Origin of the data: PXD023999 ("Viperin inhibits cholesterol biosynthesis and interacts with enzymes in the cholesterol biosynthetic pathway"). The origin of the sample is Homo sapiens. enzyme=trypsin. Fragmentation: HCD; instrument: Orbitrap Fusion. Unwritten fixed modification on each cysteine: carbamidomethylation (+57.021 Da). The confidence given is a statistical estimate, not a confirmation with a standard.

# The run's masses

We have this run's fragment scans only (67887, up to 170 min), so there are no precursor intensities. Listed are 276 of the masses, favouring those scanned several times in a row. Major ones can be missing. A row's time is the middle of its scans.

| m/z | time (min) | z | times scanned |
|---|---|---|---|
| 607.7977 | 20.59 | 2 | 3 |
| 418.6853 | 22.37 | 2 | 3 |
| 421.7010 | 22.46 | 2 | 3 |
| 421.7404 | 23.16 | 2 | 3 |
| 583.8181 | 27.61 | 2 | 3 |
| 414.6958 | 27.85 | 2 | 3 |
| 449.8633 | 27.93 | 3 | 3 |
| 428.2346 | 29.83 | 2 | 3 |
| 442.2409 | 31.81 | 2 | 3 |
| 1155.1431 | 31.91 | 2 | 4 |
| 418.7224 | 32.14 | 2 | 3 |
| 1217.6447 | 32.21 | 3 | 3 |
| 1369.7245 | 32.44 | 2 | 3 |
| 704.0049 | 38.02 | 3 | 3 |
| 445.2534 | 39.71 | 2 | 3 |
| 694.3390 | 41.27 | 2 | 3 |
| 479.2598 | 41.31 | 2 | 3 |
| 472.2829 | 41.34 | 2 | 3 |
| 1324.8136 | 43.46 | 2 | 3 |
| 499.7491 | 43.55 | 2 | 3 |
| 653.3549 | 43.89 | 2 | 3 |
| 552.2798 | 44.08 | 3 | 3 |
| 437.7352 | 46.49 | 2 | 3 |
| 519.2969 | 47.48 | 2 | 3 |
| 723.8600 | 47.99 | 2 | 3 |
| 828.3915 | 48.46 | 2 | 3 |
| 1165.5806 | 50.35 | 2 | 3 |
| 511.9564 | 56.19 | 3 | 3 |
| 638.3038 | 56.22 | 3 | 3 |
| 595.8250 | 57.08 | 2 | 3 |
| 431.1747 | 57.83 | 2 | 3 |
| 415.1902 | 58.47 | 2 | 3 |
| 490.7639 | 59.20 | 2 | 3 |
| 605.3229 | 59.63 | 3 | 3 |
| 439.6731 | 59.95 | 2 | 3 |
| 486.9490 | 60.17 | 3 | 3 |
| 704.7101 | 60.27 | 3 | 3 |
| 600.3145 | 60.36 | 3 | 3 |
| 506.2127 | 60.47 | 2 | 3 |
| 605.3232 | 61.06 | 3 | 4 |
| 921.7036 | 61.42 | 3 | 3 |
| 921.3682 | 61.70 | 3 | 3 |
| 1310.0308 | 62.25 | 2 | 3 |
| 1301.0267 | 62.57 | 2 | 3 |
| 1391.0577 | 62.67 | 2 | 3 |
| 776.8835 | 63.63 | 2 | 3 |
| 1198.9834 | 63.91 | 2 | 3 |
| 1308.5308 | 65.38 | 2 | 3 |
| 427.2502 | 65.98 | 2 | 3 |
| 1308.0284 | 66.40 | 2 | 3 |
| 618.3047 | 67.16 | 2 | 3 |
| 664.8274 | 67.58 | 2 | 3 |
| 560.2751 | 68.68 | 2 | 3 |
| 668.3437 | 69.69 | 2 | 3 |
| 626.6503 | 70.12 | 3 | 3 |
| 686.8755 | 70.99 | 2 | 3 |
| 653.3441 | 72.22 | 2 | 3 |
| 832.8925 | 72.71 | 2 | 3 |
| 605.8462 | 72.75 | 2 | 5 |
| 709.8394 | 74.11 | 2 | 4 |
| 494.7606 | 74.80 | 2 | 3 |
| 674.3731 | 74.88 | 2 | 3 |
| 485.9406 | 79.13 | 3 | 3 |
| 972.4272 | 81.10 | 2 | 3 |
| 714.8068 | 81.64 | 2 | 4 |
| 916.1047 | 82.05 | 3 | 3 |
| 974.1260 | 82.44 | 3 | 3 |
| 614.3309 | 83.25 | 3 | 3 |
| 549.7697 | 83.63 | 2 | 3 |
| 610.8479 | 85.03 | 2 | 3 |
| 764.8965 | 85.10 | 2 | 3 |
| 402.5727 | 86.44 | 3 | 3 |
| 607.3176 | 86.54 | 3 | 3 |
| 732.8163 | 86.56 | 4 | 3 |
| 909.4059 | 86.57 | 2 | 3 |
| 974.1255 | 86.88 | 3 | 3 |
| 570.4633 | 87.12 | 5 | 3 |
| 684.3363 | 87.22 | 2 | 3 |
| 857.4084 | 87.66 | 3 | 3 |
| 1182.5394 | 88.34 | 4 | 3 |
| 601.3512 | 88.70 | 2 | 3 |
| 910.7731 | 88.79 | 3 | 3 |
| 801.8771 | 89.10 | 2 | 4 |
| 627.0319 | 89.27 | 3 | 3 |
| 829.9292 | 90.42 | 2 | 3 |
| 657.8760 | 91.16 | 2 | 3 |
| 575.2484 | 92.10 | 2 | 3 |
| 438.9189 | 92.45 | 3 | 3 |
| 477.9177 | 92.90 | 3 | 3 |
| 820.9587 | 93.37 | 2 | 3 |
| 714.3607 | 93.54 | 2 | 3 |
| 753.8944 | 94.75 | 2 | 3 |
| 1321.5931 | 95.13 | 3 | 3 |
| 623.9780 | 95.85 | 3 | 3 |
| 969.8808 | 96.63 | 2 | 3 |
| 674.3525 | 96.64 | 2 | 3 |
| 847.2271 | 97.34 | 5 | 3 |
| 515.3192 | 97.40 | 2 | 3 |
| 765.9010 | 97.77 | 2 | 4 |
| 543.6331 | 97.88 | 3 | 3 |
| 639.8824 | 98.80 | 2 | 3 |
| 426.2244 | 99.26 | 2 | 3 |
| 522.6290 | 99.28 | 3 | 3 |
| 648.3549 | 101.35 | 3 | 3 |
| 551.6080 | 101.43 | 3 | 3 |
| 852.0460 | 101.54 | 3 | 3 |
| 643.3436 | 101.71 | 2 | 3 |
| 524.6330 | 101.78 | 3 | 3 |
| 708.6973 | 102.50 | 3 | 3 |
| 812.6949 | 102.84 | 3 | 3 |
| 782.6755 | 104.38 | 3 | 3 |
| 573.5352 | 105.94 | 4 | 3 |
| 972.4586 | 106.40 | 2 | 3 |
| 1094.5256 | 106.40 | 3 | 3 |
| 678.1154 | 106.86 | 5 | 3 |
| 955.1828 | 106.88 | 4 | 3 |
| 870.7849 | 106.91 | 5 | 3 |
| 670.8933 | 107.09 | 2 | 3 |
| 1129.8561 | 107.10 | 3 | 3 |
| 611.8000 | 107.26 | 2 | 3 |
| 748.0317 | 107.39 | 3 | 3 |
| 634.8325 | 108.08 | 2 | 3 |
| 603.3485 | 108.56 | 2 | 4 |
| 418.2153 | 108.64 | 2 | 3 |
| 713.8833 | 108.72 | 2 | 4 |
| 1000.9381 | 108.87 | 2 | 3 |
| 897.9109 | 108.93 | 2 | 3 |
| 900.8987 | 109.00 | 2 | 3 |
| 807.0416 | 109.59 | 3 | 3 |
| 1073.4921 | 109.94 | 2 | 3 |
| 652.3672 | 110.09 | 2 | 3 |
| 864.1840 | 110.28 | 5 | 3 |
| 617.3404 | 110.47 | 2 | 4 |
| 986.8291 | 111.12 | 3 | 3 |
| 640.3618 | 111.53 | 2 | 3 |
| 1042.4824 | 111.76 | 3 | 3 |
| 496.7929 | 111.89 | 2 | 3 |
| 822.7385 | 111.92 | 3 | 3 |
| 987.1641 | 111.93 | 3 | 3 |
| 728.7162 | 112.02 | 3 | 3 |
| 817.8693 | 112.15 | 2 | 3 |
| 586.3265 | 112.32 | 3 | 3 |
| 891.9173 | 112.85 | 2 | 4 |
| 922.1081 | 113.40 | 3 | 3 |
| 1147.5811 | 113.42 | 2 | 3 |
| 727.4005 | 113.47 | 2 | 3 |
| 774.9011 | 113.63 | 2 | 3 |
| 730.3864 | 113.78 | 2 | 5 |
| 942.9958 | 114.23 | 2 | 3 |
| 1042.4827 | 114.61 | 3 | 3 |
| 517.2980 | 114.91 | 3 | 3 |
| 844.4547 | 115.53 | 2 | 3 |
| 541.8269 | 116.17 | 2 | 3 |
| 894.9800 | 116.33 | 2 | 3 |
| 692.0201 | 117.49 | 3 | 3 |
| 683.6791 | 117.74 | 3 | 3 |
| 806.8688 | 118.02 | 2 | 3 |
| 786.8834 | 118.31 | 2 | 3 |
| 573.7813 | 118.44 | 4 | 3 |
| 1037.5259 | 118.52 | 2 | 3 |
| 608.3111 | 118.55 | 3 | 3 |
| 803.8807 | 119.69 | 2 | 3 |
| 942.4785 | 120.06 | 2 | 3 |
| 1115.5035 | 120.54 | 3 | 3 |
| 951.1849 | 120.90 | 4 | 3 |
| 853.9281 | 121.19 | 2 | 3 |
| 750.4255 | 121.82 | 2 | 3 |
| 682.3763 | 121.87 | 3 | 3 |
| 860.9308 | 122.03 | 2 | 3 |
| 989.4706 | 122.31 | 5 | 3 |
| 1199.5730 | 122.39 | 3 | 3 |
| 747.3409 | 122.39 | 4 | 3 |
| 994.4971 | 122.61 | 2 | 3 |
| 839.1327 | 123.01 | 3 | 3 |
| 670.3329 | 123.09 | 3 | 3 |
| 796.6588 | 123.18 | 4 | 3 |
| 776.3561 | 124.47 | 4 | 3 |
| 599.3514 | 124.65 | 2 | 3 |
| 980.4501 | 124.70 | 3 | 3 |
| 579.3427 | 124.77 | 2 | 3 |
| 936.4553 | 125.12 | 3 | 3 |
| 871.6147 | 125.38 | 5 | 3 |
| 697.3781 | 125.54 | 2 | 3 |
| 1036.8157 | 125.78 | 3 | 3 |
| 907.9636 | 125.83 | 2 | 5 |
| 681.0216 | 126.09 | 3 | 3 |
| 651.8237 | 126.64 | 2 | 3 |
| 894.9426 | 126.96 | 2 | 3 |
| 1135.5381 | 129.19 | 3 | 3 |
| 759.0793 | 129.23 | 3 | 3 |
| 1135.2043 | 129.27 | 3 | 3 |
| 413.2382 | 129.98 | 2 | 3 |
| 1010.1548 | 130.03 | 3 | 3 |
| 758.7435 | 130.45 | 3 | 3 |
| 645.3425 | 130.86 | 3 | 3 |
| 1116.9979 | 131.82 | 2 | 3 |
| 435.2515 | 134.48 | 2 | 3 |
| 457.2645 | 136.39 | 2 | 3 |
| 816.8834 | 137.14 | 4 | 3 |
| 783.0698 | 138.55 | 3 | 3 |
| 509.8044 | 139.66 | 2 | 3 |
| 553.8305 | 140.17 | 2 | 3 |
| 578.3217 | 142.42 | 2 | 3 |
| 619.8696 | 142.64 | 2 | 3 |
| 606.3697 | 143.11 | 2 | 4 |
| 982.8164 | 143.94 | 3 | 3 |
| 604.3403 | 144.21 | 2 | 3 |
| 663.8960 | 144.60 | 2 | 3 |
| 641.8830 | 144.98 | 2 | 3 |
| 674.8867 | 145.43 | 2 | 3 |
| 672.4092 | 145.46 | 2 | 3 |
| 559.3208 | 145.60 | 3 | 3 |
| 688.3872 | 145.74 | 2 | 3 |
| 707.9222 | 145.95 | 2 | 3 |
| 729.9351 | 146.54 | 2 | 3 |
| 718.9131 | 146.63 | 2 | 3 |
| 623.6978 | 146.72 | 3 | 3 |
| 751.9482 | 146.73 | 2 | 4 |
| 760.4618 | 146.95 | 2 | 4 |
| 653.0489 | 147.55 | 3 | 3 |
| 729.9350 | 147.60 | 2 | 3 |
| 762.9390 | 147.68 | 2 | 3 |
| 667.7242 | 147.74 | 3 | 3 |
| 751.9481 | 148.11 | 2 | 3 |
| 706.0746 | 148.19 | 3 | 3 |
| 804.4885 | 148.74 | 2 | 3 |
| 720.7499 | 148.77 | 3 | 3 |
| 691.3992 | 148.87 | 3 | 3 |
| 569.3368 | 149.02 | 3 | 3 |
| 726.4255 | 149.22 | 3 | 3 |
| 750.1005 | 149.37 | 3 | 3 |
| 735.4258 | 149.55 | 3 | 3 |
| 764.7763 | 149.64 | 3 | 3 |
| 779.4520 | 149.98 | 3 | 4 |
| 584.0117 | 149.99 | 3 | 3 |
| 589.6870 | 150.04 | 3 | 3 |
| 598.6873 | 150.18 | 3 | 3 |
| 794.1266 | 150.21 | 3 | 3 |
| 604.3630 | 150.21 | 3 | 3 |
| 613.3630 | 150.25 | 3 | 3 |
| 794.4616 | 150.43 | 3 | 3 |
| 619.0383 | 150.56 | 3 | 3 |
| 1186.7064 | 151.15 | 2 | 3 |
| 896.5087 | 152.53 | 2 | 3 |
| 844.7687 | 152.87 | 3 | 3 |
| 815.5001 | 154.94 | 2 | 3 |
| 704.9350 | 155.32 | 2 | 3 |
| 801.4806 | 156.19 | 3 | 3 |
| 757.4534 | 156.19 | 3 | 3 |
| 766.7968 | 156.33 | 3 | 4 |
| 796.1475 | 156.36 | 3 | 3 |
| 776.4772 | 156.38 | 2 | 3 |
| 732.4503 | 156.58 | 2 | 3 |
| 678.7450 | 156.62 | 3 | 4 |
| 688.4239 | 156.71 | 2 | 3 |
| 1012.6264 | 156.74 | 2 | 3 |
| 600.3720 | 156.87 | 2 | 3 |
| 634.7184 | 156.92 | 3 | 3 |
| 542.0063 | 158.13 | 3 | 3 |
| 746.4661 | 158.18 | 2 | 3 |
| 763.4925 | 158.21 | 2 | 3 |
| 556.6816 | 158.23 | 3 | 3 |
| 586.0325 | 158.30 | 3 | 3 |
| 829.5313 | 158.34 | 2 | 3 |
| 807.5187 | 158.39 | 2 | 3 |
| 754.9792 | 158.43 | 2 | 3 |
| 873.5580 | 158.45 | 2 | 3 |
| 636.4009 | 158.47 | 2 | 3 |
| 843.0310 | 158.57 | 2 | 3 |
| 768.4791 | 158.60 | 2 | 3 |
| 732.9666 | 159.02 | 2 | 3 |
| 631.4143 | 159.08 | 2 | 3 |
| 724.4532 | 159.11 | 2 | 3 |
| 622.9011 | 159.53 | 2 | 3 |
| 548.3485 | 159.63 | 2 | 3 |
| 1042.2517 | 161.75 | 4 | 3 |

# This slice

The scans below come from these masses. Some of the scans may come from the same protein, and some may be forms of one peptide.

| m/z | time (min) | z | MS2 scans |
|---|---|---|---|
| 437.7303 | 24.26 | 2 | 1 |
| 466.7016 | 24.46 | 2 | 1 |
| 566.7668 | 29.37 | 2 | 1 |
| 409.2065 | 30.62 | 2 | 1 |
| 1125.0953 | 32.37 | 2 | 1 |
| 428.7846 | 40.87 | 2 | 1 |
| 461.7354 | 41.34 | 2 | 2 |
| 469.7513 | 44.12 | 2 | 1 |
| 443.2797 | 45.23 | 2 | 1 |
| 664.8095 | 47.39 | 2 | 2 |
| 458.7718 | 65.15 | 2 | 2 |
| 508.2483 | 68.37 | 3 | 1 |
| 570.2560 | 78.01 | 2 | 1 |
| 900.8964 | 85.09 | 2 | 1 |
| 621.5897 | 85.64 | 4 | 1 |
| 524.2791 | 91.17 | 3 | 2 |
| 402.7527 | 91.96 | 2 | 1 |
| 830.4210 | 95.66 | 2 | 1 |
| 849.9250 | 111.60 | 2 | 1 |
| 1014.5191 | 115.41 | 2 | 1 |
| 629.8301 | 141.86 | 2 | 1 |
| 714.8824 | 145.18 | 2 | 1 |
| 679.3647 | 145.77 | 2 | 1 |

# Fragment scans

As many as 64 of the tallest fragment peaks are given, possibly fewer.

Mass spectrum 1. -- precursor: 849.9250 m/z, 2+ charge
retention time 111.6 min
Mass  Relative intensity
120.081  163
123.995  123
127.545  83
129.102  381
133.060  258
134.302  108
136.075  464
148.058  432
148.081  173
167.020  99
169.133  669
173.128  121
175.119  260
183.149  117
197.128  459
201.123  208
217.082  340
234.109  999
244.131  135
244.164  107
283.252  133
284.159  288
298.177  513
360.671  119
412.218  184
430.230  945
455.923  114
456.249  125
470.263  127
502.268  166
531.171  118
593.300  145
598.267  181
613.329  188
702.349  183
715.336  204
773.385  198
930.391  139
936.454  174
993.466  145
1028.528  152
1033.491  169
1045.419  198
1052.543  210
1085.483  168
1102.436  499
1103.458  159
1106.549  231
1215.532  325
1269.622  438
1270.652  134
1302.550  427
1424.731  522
Peak assignments: y1 = 133.060 | y2 = 234.109 | y4 = 430.230 | y5 = 593.300 | b4 = 502.268 | b6 = 702.349 | b7 = 773.385 | b8 = 936.454 | b10 = 1106.549 | b11 = 1269.622 | y2-NH3 = 217.082 | y4-H2O = 412.218 | internal PVT = 298.177 | immonium Y = 136.075
Potential peptides:
- MKEIAEAYLGYPVTN (98%)
Source protein: Heat shock 70 kDa protein 1A (HSPA1A, P0DMV8)

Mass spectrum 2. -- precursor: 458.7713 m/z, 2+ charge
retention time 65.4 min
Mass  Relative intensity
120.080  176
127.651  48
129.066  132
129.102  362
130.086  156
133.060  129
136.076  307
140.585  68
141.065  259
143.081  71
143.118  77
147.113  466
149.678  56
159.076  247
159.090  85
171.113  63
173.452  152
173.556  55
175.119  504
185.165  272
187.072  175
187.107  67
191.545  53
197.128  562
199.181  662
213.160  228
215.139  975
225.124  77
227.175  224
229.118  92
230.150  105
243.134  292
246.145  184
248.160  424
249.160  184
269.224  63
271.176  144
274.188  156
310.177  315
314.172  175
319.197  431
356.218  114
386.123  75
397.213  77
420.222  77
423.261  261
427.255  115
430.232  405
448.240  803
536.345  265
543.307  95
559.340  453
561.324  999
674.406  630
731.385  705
Peak assignments: y1 = 147.113 | y2 = 248.160 | y3 = 319.197 | y4 = 448.240 | y5 = 561.324 | y6 = 674.406 | b2 = 243.134 | b3 = 356.218 | y1-H2O = 129.102 | y1-NH3 = 130.086 | y2-H2O = 230.150 | y4-H2O = 430.232 | b2-H2O = 225.124 | a2 = 215.139 | internal II-CO = 199.181 | internal II = 227.175 | internal IEA = 314.172 | internal IIEA = 427.255
Potential peptides:
- EIIIEATK (99%)
Source protein: Exocyst complex component 8 (EXOC8, Q8IYI6)

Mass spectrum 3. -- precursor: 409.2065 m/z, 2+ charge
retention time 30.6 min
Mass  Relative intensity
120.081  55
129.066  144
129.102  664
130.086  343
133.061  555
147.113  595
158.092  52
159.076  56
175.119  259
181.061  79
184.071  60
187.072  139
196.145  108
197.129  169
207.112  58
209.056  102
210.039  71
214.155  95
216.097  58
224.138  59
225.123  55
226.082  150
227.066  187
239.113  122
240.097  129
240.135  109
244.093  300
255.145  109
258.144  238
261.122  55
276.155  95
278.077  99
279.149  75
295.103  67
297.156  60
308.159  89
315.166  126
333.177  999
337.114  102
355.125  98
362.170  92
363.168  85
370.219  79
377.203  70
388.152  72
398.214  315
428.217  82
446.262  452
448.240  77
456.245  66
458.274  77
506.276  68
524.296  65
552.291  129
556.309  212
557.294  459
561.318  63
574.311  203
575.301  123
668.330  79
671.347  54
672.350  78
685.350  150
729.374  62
Peak assignments: y1 = 147.113 | y2 = 276.155 | y3 = 333.177 | y4 = 446.262 | b2 = 244.093 | y1-H2O = 129.102 | y1-NH3 = 130.086 | y2-H2O = 258.144 | y3-H2O = 315.166 | y5-H2O = 556.309 | y5-NH3 = 557.294 | y5-NH3²⁺ = 279.149 | y6-NH3 = 685.350 | b2-H2O = 226.082 | b2-NH3 = 227.066 | b3-NH3 = 355.125 | a2 = 216.097 | internal GE-CO = 159.076 | internal GE = 187.072 | internal QIGE = 428.217
Potential peptides:
- DQQIGEK (99%)
Source protein: DNA replication licensing factor MCM2 (MCM2, P49736)

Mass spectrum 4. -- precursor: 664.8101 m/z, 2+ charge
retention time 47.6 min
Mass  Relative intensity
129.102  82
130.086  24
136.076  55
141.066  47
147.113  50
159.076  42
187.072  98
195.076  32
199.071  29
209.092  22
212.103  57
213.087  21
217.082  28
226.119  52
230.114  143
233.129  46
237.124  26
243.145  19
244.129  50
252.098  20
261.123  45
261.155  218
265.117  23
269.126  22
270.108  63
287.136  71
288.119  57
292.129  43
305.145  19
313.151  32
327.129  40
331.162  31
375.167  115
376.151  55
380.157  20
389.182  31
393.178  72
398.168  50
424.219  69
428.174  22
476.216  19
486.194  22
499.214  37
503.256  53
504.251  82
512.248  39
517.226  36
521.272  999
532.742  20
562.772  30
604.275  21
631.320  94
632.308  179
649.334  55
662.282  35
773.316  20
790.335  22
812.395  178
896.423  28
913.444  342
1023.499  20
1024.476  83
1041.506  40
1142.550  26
Peak assignments: y1 = 147.113 | y2 = 261.155 | y3 = 424.219 | y4 = 521.272 | y5 = 649.334 | y6 = 812.395 | y7 = 913.444 | y8 = 1041.506 | y9 = 1142.550 | b2 = 187.072 | b3 = 288.119 | b5 = 517.226 | y1-H2O = 129.102 | y1-NH3 = 130.086 | y2-H2O = 243.145 | y2-NH3 = 244.129 | y4-NH3 = 504.251 | y5-NH3 = 632.308 | y7-NH3 = 896.423 | y8-H2O = 1023.499 | y8-NH3 = 1024.476 | y8-H2O²⁺ = 512.248 | y9-H2O²⁺ = 562.772 | b3-H2O = 270.108 | b4-H2O = 398.168 | b5-H2O = 499.214 | b6-H2O = 662.282 | b7-H2O = 790.335 | a2 = 159.076 | internal DT-H2O = 199.071 | internal TQ-H2O = 212.103 | internal DT = 217.082 | internal QP = 226.119 | internal TQ = 230.114 | internal PY-CO = 233.129 | internal TY-CO = 237.124 | internal PY = 261.123 | internal TY = 265.117 | internal YQ = 292.129 | internal TQT-H2O = 313.151 | internal TQT = 331.162 | internal PYN = 375.167 | internal YQP = 389.182 | internal QTY = 393.178 | immonium Y = 136.076
Potential peptides:
- ADTQTYQPYNK (99%)
Source protein: Enhancer of rudimentary homolog (ERH, P84090)

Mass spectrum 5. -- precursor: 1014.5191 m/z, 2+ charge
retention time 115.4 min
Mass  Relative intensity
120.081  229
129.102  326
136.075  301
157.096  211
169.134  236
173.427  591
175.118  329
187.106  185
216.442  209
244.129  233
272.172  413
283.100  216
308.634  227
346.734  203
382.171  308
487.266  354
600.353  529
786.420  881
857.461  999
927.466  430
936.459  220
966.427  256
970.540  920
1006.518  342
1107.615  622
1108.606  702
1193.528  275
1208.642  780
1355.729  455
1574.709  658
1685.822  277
Peak assignments: y1 = 175.118 | y2 = 272.172 | y4 = 487.266 | y5 = 600.353 | y6 = 786.420 | y7 = 857.461 | y8 = 970.540 | y9 = 1107.615 | y10 = 1208.642 | y11 = 1355.729 | y14 = 1685.822 | y16²⁺ = 936.459 | b2 = 157.096 | b3 = 244.129 | b17²⁺ = 927.466 | a2 = 129.102 | internal VS = 187.106 | immonium F = 120.081
Potential peptides:
- GVSVDSQFTHLAWINTPR (99%)
Source protein: Peroxiredoxin-2 (PRDX2, P32119)

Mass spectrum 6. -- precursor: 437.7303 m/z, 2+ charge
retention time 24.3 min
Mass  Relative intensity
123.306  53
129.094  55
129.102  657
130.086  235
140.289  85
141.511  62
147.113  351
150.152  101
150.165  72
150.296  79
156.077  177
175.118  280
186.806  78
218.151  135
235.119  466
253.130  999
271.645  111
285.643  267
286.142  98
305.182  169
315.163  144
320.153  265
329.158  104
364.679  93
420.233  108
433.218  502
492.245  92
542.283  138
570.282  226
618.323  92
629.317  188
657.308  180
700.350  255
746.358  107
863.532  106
Peak assignments: y1 = 147.113 | y2 = 218.151 | y3 = 305.182 | y5²⁺ = 286.142 | b3 = 433.218 | b4 = 570.282 | b4²⁺ = 285.643 | b5 = 657.308 | b5²⁺ = 329.158 | b6²⁺ = 364.679 | y1-H2O = 129.102 | y1-NH3 = 130.086 | y6-H2O = 700.350 | b5-H2O²⁺ = 320.153 | a4 = 542.283 | a5 = 629.317
Potential peptides:
- RFEHSAK (95%)
Source protein: Ubiquitin carboxyl-terminal hydrolase 22 (USP22, Q9UPT9) (or a close relative)

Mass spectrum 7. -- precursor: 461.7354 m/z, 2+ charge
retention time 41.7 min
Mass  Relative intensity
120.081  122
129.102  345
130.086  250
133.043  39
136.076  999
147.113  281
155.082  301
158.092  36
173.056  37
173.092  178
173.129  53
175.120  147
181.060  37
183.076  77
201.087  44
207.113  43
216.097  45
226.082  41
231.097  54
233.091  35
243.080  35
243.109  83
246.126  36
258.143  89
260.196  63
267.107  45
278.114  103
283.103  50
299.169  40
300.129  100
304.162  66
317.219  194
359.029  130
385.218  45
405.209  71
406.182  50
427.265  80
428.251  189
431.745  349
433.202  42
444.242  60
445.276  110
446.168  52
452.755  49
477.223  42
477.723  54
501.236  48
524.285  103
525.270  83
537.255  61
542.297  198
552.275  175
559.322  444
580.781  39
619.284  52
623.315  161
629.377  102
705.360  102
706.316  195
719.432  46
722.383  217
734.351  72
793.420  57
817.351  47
Peak assignments: y1 = 147.113 | y2 = 260.196 | y3 = 317.219 | y4 = 445.276 | y5 = 559.322 | y6 = 722.383 | y7 = 793.420 | b2 = 201.087 | y1-H2O = 129.102 | y1-NH3 = 130.086 | y4-H2O = 427.265 | y4-NH3 = 428.251 | y5-NH3 = 542.297 | y6-NH3 = 705.360 | b2-H2O = 183.076 | a2 = 173.092 | internal NQ = 243.109 | internal YN = 278.114 | internal QGL = 299.169 | internal NQG = 300.129 | immonium Y = 136.076
Potential peptides:
- EAYNQGLK (99%)
Source protein: Pre-mRNA-processing factor 6 (PRPF6, O94906)

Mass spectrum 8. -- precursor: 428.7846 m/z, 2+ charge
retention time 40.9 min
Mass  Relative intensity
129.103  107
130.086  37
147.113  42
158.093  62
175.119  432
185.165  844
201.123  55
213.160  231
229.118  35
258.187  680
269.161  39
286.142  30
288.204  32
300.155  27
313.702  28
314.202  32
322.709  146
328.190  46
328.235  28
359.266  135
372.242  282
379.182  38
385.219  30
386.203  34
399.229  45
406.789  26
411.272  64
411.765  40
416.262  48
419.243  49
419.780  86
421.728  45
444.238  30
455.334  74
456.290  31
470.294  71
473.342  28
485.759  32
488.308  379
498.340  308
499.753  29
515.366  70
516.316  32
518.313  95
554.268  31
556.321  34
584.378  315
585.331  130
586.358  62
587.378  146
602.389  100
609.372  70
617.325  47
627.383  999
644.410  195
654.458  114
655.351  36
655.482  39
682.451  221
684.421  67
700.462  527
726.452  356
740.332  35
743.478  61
Peak assignments: y1 = 175.119 | y2 = 288.204 | y4 = 516.316 | y5 = 644.410 | y5²⁺ = 322.709 | y6 = 743.478 | y6²⁺ = 372.242 | b2 = 213.160 | b6 = 682.451 | y1-NH3 = 158.093 | y3-H2O = 385.219 | y3-NH3 = 386.203 | y5-NH3 = 627.383 | y5-H2O²⁺ = 313.702 | y6-NH3 = 726.452 | a2 = 185.165 | a6 = 654.458 | precursor-H2O²⁺ = 419.780 | internal LD-CO = 201.123 | internal LD = 229.118 | internal KLDL = 470.294
Potential peptides:
- LVKLDLR (95%)
Source protein: Kinesin-like protein KIF20A (KIF20A, O95235)

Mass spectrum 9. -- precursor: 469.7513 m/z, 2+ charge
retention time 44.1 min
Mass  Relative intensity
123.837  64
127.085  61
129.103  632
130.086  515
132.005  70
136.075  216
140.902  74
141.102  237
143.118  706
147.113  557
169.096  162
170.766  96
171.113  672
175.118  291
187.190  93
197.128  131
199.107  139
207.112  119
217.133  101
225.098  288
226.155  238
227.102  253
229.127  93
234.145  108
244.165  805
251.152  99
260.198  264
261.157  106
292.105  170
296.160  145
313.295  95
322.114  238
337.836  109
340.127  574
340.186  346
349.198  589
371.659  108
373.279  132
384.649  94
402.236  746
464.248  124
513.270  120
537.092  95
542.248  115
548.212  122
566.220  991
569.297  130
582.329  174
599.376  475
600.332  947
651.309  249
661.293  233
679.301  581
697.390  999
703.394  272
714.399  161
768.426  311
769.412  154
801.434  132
Peak assignments: y1 = 147.113 | y2 = 260.198 | y3 = 373.279 | y5 = 599.376 | y6 = 714.399 | y7 = 801.434 | b2 = 225.098 | b3 = 340.127 | b5 = 566.220 | b6 = 679.301 | y1-H2O = 129.103 | y1-NH3 = 130.086 | y6-NH3 = 697.390 | y6-NH3²⁺ = 349.198 | b3-H2O = 322.114 | b5-H2O = 548.212 | b6-H2O = 661.293 | a6 = 651.309 | internal PE-CO = 199.107 | internal PE = 227.102 | internal PEL = 340.186
Potential peptides:
- HSDPELLK (99%)
Source protein: DNA primase large subunit (PRIM2, P49643)

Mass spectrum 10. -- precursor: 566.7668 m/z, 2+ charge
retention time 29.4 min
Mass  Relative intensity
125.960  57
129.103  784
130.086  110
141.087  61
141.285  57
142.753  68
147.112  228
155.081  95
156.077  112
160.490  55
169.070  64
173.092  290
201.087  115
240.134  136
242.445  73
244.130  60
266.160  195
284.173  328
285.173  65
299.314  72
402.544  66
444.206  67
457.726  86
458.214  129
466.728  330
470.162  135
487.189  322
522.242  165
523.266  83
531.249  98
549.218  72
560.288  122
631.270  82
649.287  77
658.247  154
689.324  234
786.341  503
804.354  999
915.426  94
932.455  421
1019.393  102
Peak assignments: y1 = 147.112 | y2 = 284.173 | y4 = 560.288 | y5 = 689.324 | y6 = 804.354 | y7 = 932.455 | y7²⁺ = 466.728 | y8²⁺ = 531.249 | b2 = 201.087 | b4 = 444.206 | y1-H2O = 129.103 | y1-NH3 = 130.086 | y2-H2O = 266.160 | y6-H2O = 786.341 | y7-NH3 = 915.426 | y7-H2O²⁺ = 457.726 | y7-NH3²⁺ = 458.214 | y8-H2O²⁺ = 522.242 | a2 = 173.092 | internal KD = 244.130
Potential peptides:
- AEKDEFEHK (99%)
Source protein: Heat shock 70 kDa protein 1A (HSPA1A, P0DMV8)

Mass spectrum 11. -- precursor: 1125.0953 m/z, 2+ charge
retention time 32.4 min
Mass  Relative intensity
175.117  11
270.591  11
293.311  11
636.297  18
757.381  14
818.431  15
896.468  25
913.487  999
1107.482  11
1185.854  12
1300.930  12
Peak assignments: y1 = 175.117 | b8 = 913.487 | b8-NH3 = 896.468
Potential peptides:
- LRGLMNDIASSAVMGLIETTR picked at isotope +1 (35%)
- none of these (65%)
Source protein: Isoform 2 of Enoyl-CoA hydratase domain-containing protein 2, mitochondrial (ECHDC2, Q86YB7-2), if the peptide is right

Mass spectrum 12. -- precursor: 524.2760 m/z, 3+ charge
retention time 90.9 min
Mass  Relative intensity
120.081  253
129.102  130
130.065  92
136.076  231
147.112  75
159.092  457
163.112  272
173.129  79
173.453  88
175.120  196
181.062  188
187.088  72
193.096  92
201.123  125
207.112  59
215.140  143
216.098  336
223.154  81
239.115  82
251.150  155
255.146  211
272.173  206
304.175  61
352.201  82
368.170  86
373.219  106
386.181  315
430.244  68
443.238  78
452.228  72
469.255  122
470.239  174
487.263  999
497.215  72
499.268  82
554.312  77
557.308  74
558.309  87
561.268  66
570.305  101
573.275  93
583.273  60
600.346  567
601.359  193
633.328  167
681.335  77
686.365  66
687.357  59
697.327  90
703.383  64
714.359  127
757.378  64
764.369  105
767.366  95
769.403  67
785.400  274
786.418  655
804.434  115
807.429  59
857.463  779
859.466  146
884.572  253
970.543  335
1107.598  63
Compared with scan 5, the neutral mass is about 457.22 Da lighter. The peaks in common include scan 5's y1, y2, y4, y5, y6, y7, y8 and y9.
Peak assignments: y1 = 175.120 | y2 = 272.173 | y3 = 373.219 | y4 = 487.263 | y5 = 600.346 | y6 = 786.418 | y7 = 857.463 | y8 = 970.543 | y9 = 1107.598 | y9²⁺ = 554.312 | b2 = 216.098 | b6 = 714.359 | b7 = 785.400 | y2-NH3 = 255.146 | y4-H2O = 469.255 | y4-NH3 = 470.239 | y6-NH3 = 769.403 | b5-H2O = 583.273 | b6-NH3 = 697.327 | a6 = 686.365 | internal HL-CO = 223.154 | internal TH = 239.115 | internal HL = 251.150 | internal FTH-H2O = 368.170 | internal FTH = 386.181 | internal FTHL = 499.268 | immonium F = 120.081 | immonium W = 159.092
Potential peptides:
- SQFTHLAWINTPR (99%)
Source protein: Peroxiredoxin-2 (PRDX2, P32119) (or a close relative)

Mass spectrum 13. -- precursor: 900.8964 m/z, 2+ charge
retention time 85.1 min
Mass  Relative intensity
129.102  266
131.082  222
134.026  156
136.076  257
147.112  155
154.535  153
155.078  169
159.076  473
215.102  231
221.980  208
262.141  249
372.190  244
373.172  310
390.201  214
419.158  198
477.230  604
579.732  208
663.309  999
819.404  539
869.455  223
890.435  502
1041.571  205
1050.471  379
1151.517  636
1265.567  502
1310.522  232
Peak assignments: y1 = 147.112 | y2 = 262.141 | y3 = 390.201 | y4 = 477.230 | y5 = 663.309 | y7 = 819.404 | y8 = 890.435 | y9 = 1050.471 | y10 = 1151.517 | y11 = 1265.567 | b2 = 159.076 | b4 = 373.172 | y1-H2O = 129.102 | y3-H2O = 372.190 | a2 = 131.082 | internal VD = 215.102 | immonium Y = 136.076
Potential peptides:
- SAVDYNTCAGVWSQDK (99%)
Source protein: YTH domain-containing family protein 2 (YTHDF2, Q9Y5A9)

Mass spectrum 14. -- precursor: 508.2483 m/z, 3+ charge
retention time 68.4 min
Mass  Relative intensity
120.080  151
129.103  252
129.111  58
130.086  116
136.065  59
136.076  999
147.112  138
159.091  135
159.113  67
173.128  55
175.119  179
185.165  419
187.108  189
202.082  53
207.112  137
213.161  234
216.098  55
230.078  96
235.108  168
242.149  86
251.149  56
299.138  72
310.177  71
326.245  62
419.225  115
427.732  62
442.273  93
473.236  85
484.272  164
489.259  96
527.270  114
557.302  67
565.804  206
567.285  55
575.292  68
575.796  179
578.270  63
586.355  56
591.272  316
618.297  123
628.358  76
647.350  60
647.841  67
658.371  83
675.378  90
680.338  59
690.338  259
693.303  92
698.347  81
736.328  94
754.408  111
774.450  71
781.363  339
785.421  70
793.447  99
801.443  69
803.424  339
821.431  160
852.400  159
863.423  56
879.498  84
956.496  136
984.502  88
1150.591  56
Peak assignments: y1 = 147.112 | y2 = 310.177 | y3 = 473.236 | y5 = 698.347 | y6²⁺ = 427.732 | y7²⁺ = 484.272 | y8²⁺ = 565.804 | b2 = 230.078 | y1-H2O = 129.103 | y1-NH3 = 130.086 | a2 = 202.082 | immonium Y = 136.076
Potential peptides:
- NDYYIRPQYYK (99%)
Source protein: Protein diaphanous homolog 2 (DIAPH2, O60879)

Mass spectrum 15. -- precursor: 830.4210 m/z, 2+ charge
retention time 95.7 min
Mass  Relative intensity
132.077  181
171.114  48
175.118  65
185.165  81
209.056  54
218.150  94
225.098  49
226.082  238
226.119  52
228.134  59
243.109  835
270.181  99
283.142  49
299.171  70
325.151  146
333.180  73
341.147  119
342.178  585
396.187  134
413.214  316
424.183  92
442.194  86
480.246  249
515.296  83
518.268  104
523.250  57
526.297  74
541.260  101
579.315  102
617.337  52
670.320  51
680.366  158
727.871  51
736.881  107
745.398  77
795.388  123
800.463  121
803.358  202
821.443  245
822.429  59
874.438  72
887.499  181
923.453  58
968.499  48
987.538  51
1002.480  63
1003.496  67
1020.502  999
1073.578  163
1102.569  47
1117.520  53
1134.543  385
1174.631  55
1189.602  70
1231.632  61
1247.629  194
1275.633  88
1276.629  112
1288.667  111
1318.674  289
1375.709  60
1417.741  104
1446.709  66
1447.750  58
Peak assignments: y2 = 218.150 | y3 = 333.180 | y4 = 480.246 | y5 = 579.315 | y6 = 680.366 | y7 = 795.388 | y8 = 923.453 | y9 = 1020.502 | y10 = 1134.543 | y11 = 1247.629 | y12 = 1318.674 | y13 = 1417.741 | b2 = 243.109 | b3 = 342.178 | b4 = 413.214 | b5 = 526.297 | y9-H2O = 1002.480 | y10-NH3 = 1117.520 | b2-H2O = 225.098 | b2-NH3 = 226.082 | b3-NH3 = 325.151 | b4-NH3 = 396.187 | internal VA = 171.114 | internal PQ = 226.119 | internal QV = 228.134 | internal QVA = 299.171 | internal PQN(deam) = 341.147 | internal PQN(deam)T = 442.194 | internal PQN(deam)TV = 541.260
Potential peptides:
- NQVALNPQN(deam)TVFDAK (98%)
Source protein: Heat shock 70 kDa protein 1A (HSPA1A, P0DMV8)

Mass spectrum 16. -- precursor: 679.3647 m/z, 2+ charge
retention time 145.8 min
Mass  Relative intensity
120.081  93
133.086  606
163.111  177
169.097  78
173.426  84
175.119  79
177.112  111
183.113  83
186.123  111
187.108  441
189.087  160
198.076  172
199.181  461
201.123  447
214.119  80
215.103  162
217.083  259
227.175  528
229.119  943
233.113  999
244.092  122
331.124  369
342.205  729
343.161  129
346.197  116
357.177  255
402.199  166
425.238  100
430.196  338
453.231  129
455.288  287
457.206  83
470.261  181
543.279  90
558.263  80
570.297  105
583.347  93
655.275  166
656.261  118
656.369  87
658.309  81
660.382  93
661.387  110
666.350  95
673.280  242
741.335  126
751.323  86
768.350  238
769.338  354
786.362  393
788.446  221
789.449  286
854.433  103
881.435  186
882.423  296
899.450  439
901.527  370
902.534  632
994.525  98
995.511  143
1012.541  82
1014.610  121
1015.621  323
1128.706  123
Peak assignments: y2 = 233.113 | y3 = 346.197 | b2 = 217.083 | b3 = 331.124 | b4 = 430.196 | b5 = 558.263 | b6 = 673.280 | b7 = 786.362 | b8 = 899.450 | b9 = 1012.541 | y2-H2O = 215.103 | b6-H2O = 655.275 | b6-NH3 = 656.261 | b7-H2O = 768.350 | b7-NH3 = 769.338 | b8-H2O = 881.435 | b8-NH3 = 882.423 | b9-H2O = 994.525 | b9-NH3 = 995.511 | a2 = 189.087 | a4 = 402.199 | internal DLL = 342.205 | internal ENV = 343.161 | internal QDL = 357.177 | internal DLLL = 455.288 | internal NVQD = 457.206 | internal QDLL = 470.261
Potential peptides:
- SENVQDLLLLDV (99%)
Source protein: Heat shock 70 kDa protein 1A (HSPA1A, P0DMV8) (or a close relative)

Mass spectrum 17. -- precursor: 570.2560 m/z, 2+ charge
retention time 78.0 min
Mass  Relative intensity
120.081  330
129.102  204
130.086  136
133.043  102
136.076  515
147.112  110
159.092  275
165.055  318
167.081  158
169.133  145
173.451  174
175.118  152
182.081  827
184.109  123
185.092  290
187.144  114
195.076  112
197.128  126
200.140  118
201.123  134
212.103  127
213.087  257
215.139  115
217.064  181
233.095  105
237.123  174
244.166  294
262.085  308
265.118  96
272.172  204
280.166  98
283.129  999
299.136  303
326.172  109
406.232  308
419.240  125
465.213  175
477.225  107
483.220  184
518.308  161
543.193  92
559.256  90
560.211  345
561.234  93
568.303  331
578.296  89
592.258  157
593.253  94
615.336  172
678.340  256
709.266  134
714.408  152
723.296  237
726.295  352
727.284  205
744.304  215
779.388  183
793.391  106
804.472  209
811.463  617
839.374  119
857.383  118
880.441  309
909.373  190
Peak assignments: y1 = 182.081 | y2 = 283.129 | b2 = 262.085 | b5 = 560.211 | b7 = 744.304 | b8 = 857.383 | y2-H2O = 265.118 | b7-H2O = 726.295 | b8-H2O = 839.374 | internal PNS = 299.136 | internal PNSPS = 483.220 | immonium Y = 136.076
Potential peptides:
- M(ox)NPNSPSITY (99%)
Source protein: Enhancer of rudimentary homolog (ERH, P84090)

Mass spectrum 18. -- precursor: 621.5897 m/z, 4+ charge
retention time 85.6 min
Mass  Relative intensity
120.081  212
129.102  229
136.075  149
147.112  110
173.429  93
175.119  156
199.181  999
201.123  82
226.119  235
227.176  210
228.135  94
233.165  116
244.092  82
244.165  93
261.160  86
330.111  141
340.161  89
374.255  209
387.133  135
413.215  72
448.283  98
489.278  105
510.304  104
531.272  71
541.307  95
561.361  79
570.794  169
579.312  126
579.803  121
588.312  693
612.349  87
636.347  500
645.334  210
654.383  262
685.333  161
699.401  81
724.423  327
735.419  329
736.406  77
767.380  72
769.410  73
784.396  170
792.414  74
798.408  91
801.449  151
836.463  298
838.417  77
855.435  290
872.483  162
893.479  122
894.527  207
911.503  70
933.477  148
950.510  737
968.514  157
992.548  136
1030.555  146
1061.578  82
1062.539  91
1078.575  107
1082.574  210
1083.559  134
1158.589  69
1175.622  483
Peak assignments: y1 = 175.119 | y3 = 374.255 | y4 = 489.278 | y5 = 636.347 | y6 = 735.419 | y7 = 836.463 | y8 = 950.510 | y9 = 1078.575 | y10 = 1175.622 | y10²⁺ = 588.312 | y11²⁺ = 645.334 | b2 = 227.176 | b6 = 541.307 | b9 = 911.503 | y8-NH3 = 933.477 | y9-NH3²⁺ = 531.272 | y10-NH3 = 1158.589 | y10-H2O²⁺ = 579.312 | y10-NH3²⁺ = 579.803 | b9-H2O = 893.479 | b10-H2O = 992.548 | b21-NH3²⁺ = 1082.574 | a2 = 199.181 | internal TV = 201.123 | internal PQ = 226.119 | internal QV = 228.135 | internal GDA = 244.092 | internal NPQ = 340.161 | internal NQVA = 413.215 | immonium F = 120.081
Potential peptides:
- LIGDAAKNQVALNPQNTVFDAKR (99%)
Source protein: Heat shock 70 kDa protein 1A (HSPA1A, P0DMV8)

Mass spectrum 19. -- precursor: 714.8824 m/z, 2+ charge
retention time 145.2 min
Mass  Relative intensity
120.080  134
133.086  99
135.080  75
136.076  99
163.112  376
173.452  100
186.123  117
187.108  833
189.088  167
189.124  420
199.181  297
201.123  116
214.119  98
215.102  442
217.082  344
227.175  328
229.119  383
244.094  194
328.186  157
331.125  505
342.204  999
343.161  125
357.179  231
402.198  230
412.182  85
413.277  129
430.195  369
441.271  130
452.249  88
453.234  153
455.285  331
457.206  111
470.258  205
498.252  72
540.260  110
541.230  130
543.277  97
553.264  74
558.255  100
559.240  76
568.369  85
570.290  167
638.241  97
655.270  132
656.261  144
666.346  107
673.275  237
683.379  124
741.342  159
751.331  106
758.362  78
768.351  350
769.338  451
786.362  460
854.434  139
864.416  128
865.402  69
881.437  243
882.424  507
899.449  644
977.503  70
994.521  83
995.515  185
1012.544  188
Against scan 16, the neutral mass is about 71.04 Da heavier. Shared peaks include that scan's b2, b3, b4, b5, b6, b7, b8 and b9.
Peak assignments: y2 = 189.124 | b2 = 217.082 | b3 = 331.125 | b4 = 430.195 | b5 = 558.255 | b6 = 673.275 | b7 = 786.362 | b8 = 899.449 | b9 = 1012.544 | b4-H2O = 412.182 | b5-NH3 = 541.230 | b6-H2O = 655.270 | b6-NH3 = 656.261 | b7-H2O = 768.351 | b7-NH3 = 769.338 | b8-H2O = 881.437 | b8-NH3 = 882.424 | b9-H2O = 994.521 | b9-NH3 = 995.515 | a2 = 189.088 | a4 = 402.198 | internal NV-CO = 186.123 | internal DV-CO = 187.108 | internal LL-CO = 199.181 | internal DL-CO = 201.123 | internal NV = 214.119 | internal DV = 215.102 | internal LL = 227.175 | internal DL = 229.119 | internal EN = 244.094 | internal LDV = 328.186 | internal DLL = 342.204 | internal ENV = 343.161 | internal QDL = 357.179 | internal LLDV = 441.271 | internal DLLL = 455.285 | internal NVQD = 457.206 | internal QDLL = 470.258
Potential peptides:
- SENVQDLLLLDVA (99%)
Source protein: Heat shock 70 kDa protein 1A (HSPA1A, P0DMV8)

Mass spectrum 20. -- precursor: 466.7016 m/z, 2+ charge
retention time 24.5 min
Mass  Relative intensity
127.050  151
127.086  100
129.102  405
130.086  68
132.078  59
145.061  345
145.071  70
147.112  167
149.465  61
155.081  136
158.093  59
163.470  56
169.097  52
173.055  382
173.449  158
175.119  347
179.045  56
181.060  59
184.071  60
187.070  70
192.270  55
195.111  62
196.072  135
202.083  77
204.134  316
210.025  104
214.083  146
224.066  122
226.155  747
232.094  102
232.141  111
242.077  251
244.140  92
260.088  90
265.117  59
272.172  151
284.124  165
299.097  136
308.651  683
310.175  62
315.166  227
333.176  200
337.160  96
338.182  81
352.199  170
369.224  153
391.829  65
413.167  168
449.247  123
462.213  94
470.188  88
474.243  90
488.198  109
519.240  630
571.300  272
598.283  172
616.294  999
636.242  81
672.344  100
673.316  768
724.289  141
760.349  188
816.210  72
Peak assignments: y1 = 147.112 | y2 = 204.134 | y3 = 333.176 | y5 = 519.240 | y6 = 616.294 | y6²⁺ = 308.651 | y7 = 673.316 | y7²⁺ = 337.160 | y8 = 760.349 | b2 = 173.055 | b3 = 260.088 | y1-H2O = 129.102 | y1-NH3 = 130.086 | y3-H2O = 315.166 | y6-H2O = 598.283 | b3-H2O = 242.077 | b4-H2O = 299.097 | a2 = 145.061 | a3 = 232.094 | internal GP-CO = 127.086 | internal GP = 155.081 | internal GSG-H2O = 184.071 | internal GE = 187.070 | internal GSG = 202.083 | internal PGE = 284.124 | internal PGEE = 413.167 | internal PGEEG = 470.188
Potential peptides:
- DGSGPGEEGK (99%)
Source protein: Exocyst complex component 8 (EXOC8, Q8IYI6)

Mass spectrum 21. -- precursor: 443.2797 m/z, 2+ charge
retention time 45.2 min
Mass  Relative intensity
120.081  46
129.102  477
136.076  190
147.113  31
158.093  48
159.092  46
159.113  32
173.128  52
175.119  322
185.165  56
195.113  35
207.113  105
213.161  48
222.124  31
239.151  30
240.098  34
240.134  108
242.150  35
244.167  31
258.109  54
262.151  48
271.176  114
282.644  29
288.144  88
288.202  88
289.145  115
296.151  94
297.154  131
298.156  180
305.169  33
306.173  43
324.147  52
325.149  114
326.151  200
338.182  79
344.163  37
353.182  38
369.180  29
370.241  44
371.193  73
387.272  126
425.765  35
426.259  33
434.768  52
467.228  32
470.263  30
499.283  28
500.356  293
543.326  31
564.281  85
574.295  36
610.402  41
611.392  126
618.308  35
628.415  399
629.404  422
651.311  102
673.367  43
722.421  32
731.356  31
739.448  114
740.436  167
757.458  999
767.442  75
Peak assignments: y1 = 175.119 | y2 = 288.202 | y3 = 387.272 | y5 = 629.404 | y6 = 757.458 | b3 = 370.241 | b4 = 499.283 | y1-NH3 = 158.093 | y2-NH3 = 271.176 | y5-H2O = 611.392 | y6-H2O = 739.448 | y6-NH3 = 740.436 | b2-H2O = 239.151 | b2-NH3 = 240.134 | precursor-NH3²⁺ = 434.768 | internal VI-CO = 185.165 | internal VI = 213.161 | internal QL = 242.150 | internal QLE-H2O = 353.182 | internal QLE = 371.193 | internal QLEV = 470.263
Potential peptides:
- KQLEVIR (99%)
Source protein: Mitogen-activated protein kinase kinase kinase 7 (MAP3K7, O43318)

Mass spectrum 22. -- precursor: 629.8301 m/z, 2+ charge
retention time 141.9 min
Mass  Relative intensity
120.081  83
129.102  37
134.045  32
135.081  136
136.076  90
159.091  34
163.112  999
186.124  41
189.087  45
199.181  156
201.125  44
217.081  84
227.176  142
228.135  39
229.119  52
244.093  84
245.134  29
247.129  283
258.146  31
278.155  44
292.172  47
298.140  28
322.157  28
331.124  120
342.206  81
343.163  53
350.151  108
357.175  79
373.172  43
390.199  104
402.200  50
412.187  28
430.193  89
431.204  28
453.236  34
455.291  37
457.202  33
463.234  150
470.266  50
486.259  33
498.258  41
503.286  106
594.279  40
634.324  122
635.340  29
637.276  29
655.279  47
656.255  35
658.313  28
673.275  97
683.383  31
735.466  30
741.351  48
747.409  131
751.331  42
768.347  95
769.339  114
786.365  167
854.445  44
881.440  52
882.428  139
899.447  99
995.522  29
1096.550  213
Compared with scan 16, this peptide measures about 99.07 Da lighter. Shared peaks include that scan's b2, b3, b4, b6, b7 and b8. Shifted by that mass: that scan's y2 to 134.045 (y1 here), y3 to 247.129 (y2 here).
Peak assignments: y1 = 134.045 | y2 = 247.129 | b2 = 217.081 | b3 = 331.124 | b4 = 430.193 | b6 = 673.275 | b7 = 786.365 | b8 = 899.447 | y2-H2O = 229.119 | y3-H2O = 342.206 | y4-H2O = 455.291 | b4-H2O = 412.187 | b6-NH3 = 656.255 | b7-H2O = 768.347 | b7-NH3 = 769.339 | b8-H2O = 881.440 | b8-NH3 = 882.428 | a2 = 189.087 | a4 = 402.200 | internal ENV = 343.163 | internal QDL = 357.175 | internal NVQD = 457.202
Potential peptides:
- SENVQDLLLLD (99%)
Source protein: Heat shock 70 kDa protein 1A (HSPA1A, P0DMV8) (or a close relative)

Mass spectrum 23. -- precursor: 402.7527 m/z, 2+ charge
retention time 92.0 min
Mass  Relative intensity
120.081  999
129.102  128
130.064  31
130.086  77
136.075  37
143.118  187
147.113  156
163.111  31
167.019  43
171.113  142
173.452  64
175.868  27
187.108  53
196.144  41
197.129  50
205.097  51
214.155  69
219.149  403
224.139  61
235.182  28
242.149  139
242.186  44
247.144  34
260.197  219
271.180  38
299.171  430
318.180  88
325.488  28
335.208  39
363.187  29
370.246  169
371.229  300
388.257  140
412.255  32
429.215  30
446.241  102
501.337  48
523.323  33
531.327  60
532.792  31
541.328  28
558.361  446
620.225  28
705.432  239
Peak assignments: y1 = 147.113 | y2 = 260.197 | y3 = 388.257 | y4 = 501.337 | y5 = 558.361 | y6 = 705.432 | b2 = 247.144 | y1-H2O = 129.102 | y1-NH3 = 130.086 | y2-H2O = 242.186 | y3-H2O = 370.246 | y3-NH3 = 371.229 | a2 = 219.149 | internal GI-CO = 143.118 | internal GI = 171.113 | internal FG = 205.097 | internal IQ-CO = 214.155 | internal IQ = 242.149 | internal GIQ = 299.171 | internal FGI = 318.180 | internal GIQL = 412.255 | internal FGIQ = 446.241 | immonium F = 120.081
Potential peptides:
- VFGIQLK (99%)
Source protein: Melanoma-associated antigen D2 (MAGED2, Q9UNF1)

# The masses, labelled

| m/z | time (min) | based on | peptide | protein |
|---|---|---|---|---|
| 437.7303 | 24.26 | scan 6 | RFEHSAK | USP22 (or a close relative) |
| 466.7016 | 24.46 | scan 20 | DGSGPGEEGK | EXOC8 |
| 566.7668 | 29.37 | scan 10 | AEKDEFEHK | HSPA1A |
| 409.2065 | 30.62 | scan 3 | DQQIGEK | MCM2 |
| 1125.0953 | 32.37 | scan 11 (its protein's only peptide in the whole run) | LRGLMNDIASSAVMGLIETTR picked at isotope +1 (only a guess) | ECHDC2, if the peptide is right (rests on one peptide) |
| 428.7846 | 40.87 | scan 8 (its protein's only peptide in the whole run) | LVKLDLR | KIF20A (rests on one peptide) |
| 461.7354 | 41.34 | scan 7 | EAYNQGLK | PRPF6 |
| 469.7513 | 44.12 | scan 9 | HSDPELLK | PRIM2 |
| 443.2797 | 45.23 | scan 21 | KQLEVIR | MAP3K7 |
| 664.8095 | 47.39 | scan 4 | ADTQTYQPYNK | ERH |
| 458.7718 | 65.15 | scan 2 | EIIIEATK | EXOC8 |
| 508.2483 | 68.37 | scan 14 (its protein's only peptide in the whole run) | NDYYIRPQYYK | DIAPH2 (rests on one peptide) |
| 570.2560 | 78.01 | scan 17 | M(ox)NPNSPSITY | ERH |
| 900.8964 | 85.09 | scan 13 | SAVDYNTCAGVWSQDK | YTHDF2 |
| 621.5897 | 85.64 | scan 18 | LIGDAAKNQVALNPQNTVFDAKR | HSPA1A |
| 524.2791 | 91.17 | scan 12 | SQFTHLAWINTPR | PRDX2 (or a close relative) |
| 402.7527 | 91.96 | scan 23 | VFGIQLK | MAGED2 |
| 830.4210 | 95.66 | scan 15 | NQVALNPQN(deam)TVFDAK | HSPA1A |
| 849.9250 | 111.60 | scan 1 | MKEIAEAYLGYPVTN | HSPA1A |
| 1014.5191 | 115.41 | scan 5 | GVSVDSQFTHLAWINTPR | PRDX2 |
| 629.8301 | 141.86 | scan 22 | SENVQDLLLLD | HSPA1A (or a close relative) |
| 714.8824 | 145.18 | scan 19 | SENVQDLLLLDVA | HSPA1A |
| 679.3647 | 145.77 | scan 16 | SENVQDLLLLDV | HSPA1A (or a close relative) |

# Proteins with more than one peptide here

- Scans 1, 10, 15, 16, 18, 19 and 22: 7 peptides of Heat shock 70 kDa protein 1A (HSPA1A, P0DMV8). These scans cover residues 50-72, 127-141, 385-397 and 587-595 of its 641 residues. 2 of the peptides could also come from a close relative.
- Scans 2 and 20: 2 peptides of Exocyst complex component 8 (EXOC8, Q8IYI6). These scans cover residues 149-158 and 560-567 of its 725 residues.
- Scans 4 and 17: 2 peptides of Enhancer of rudimentary homolog (ERH, P84090). These scans cover residues 43-52 and 74-84 of its 104 residues.
- Scans 5 and 12: 2 peptides of Peroxiredoxin-2 (PRDX2, P32119). These scans cover residues 74-91 of its 198 residues. 1 of the peptides could also come from a close relative.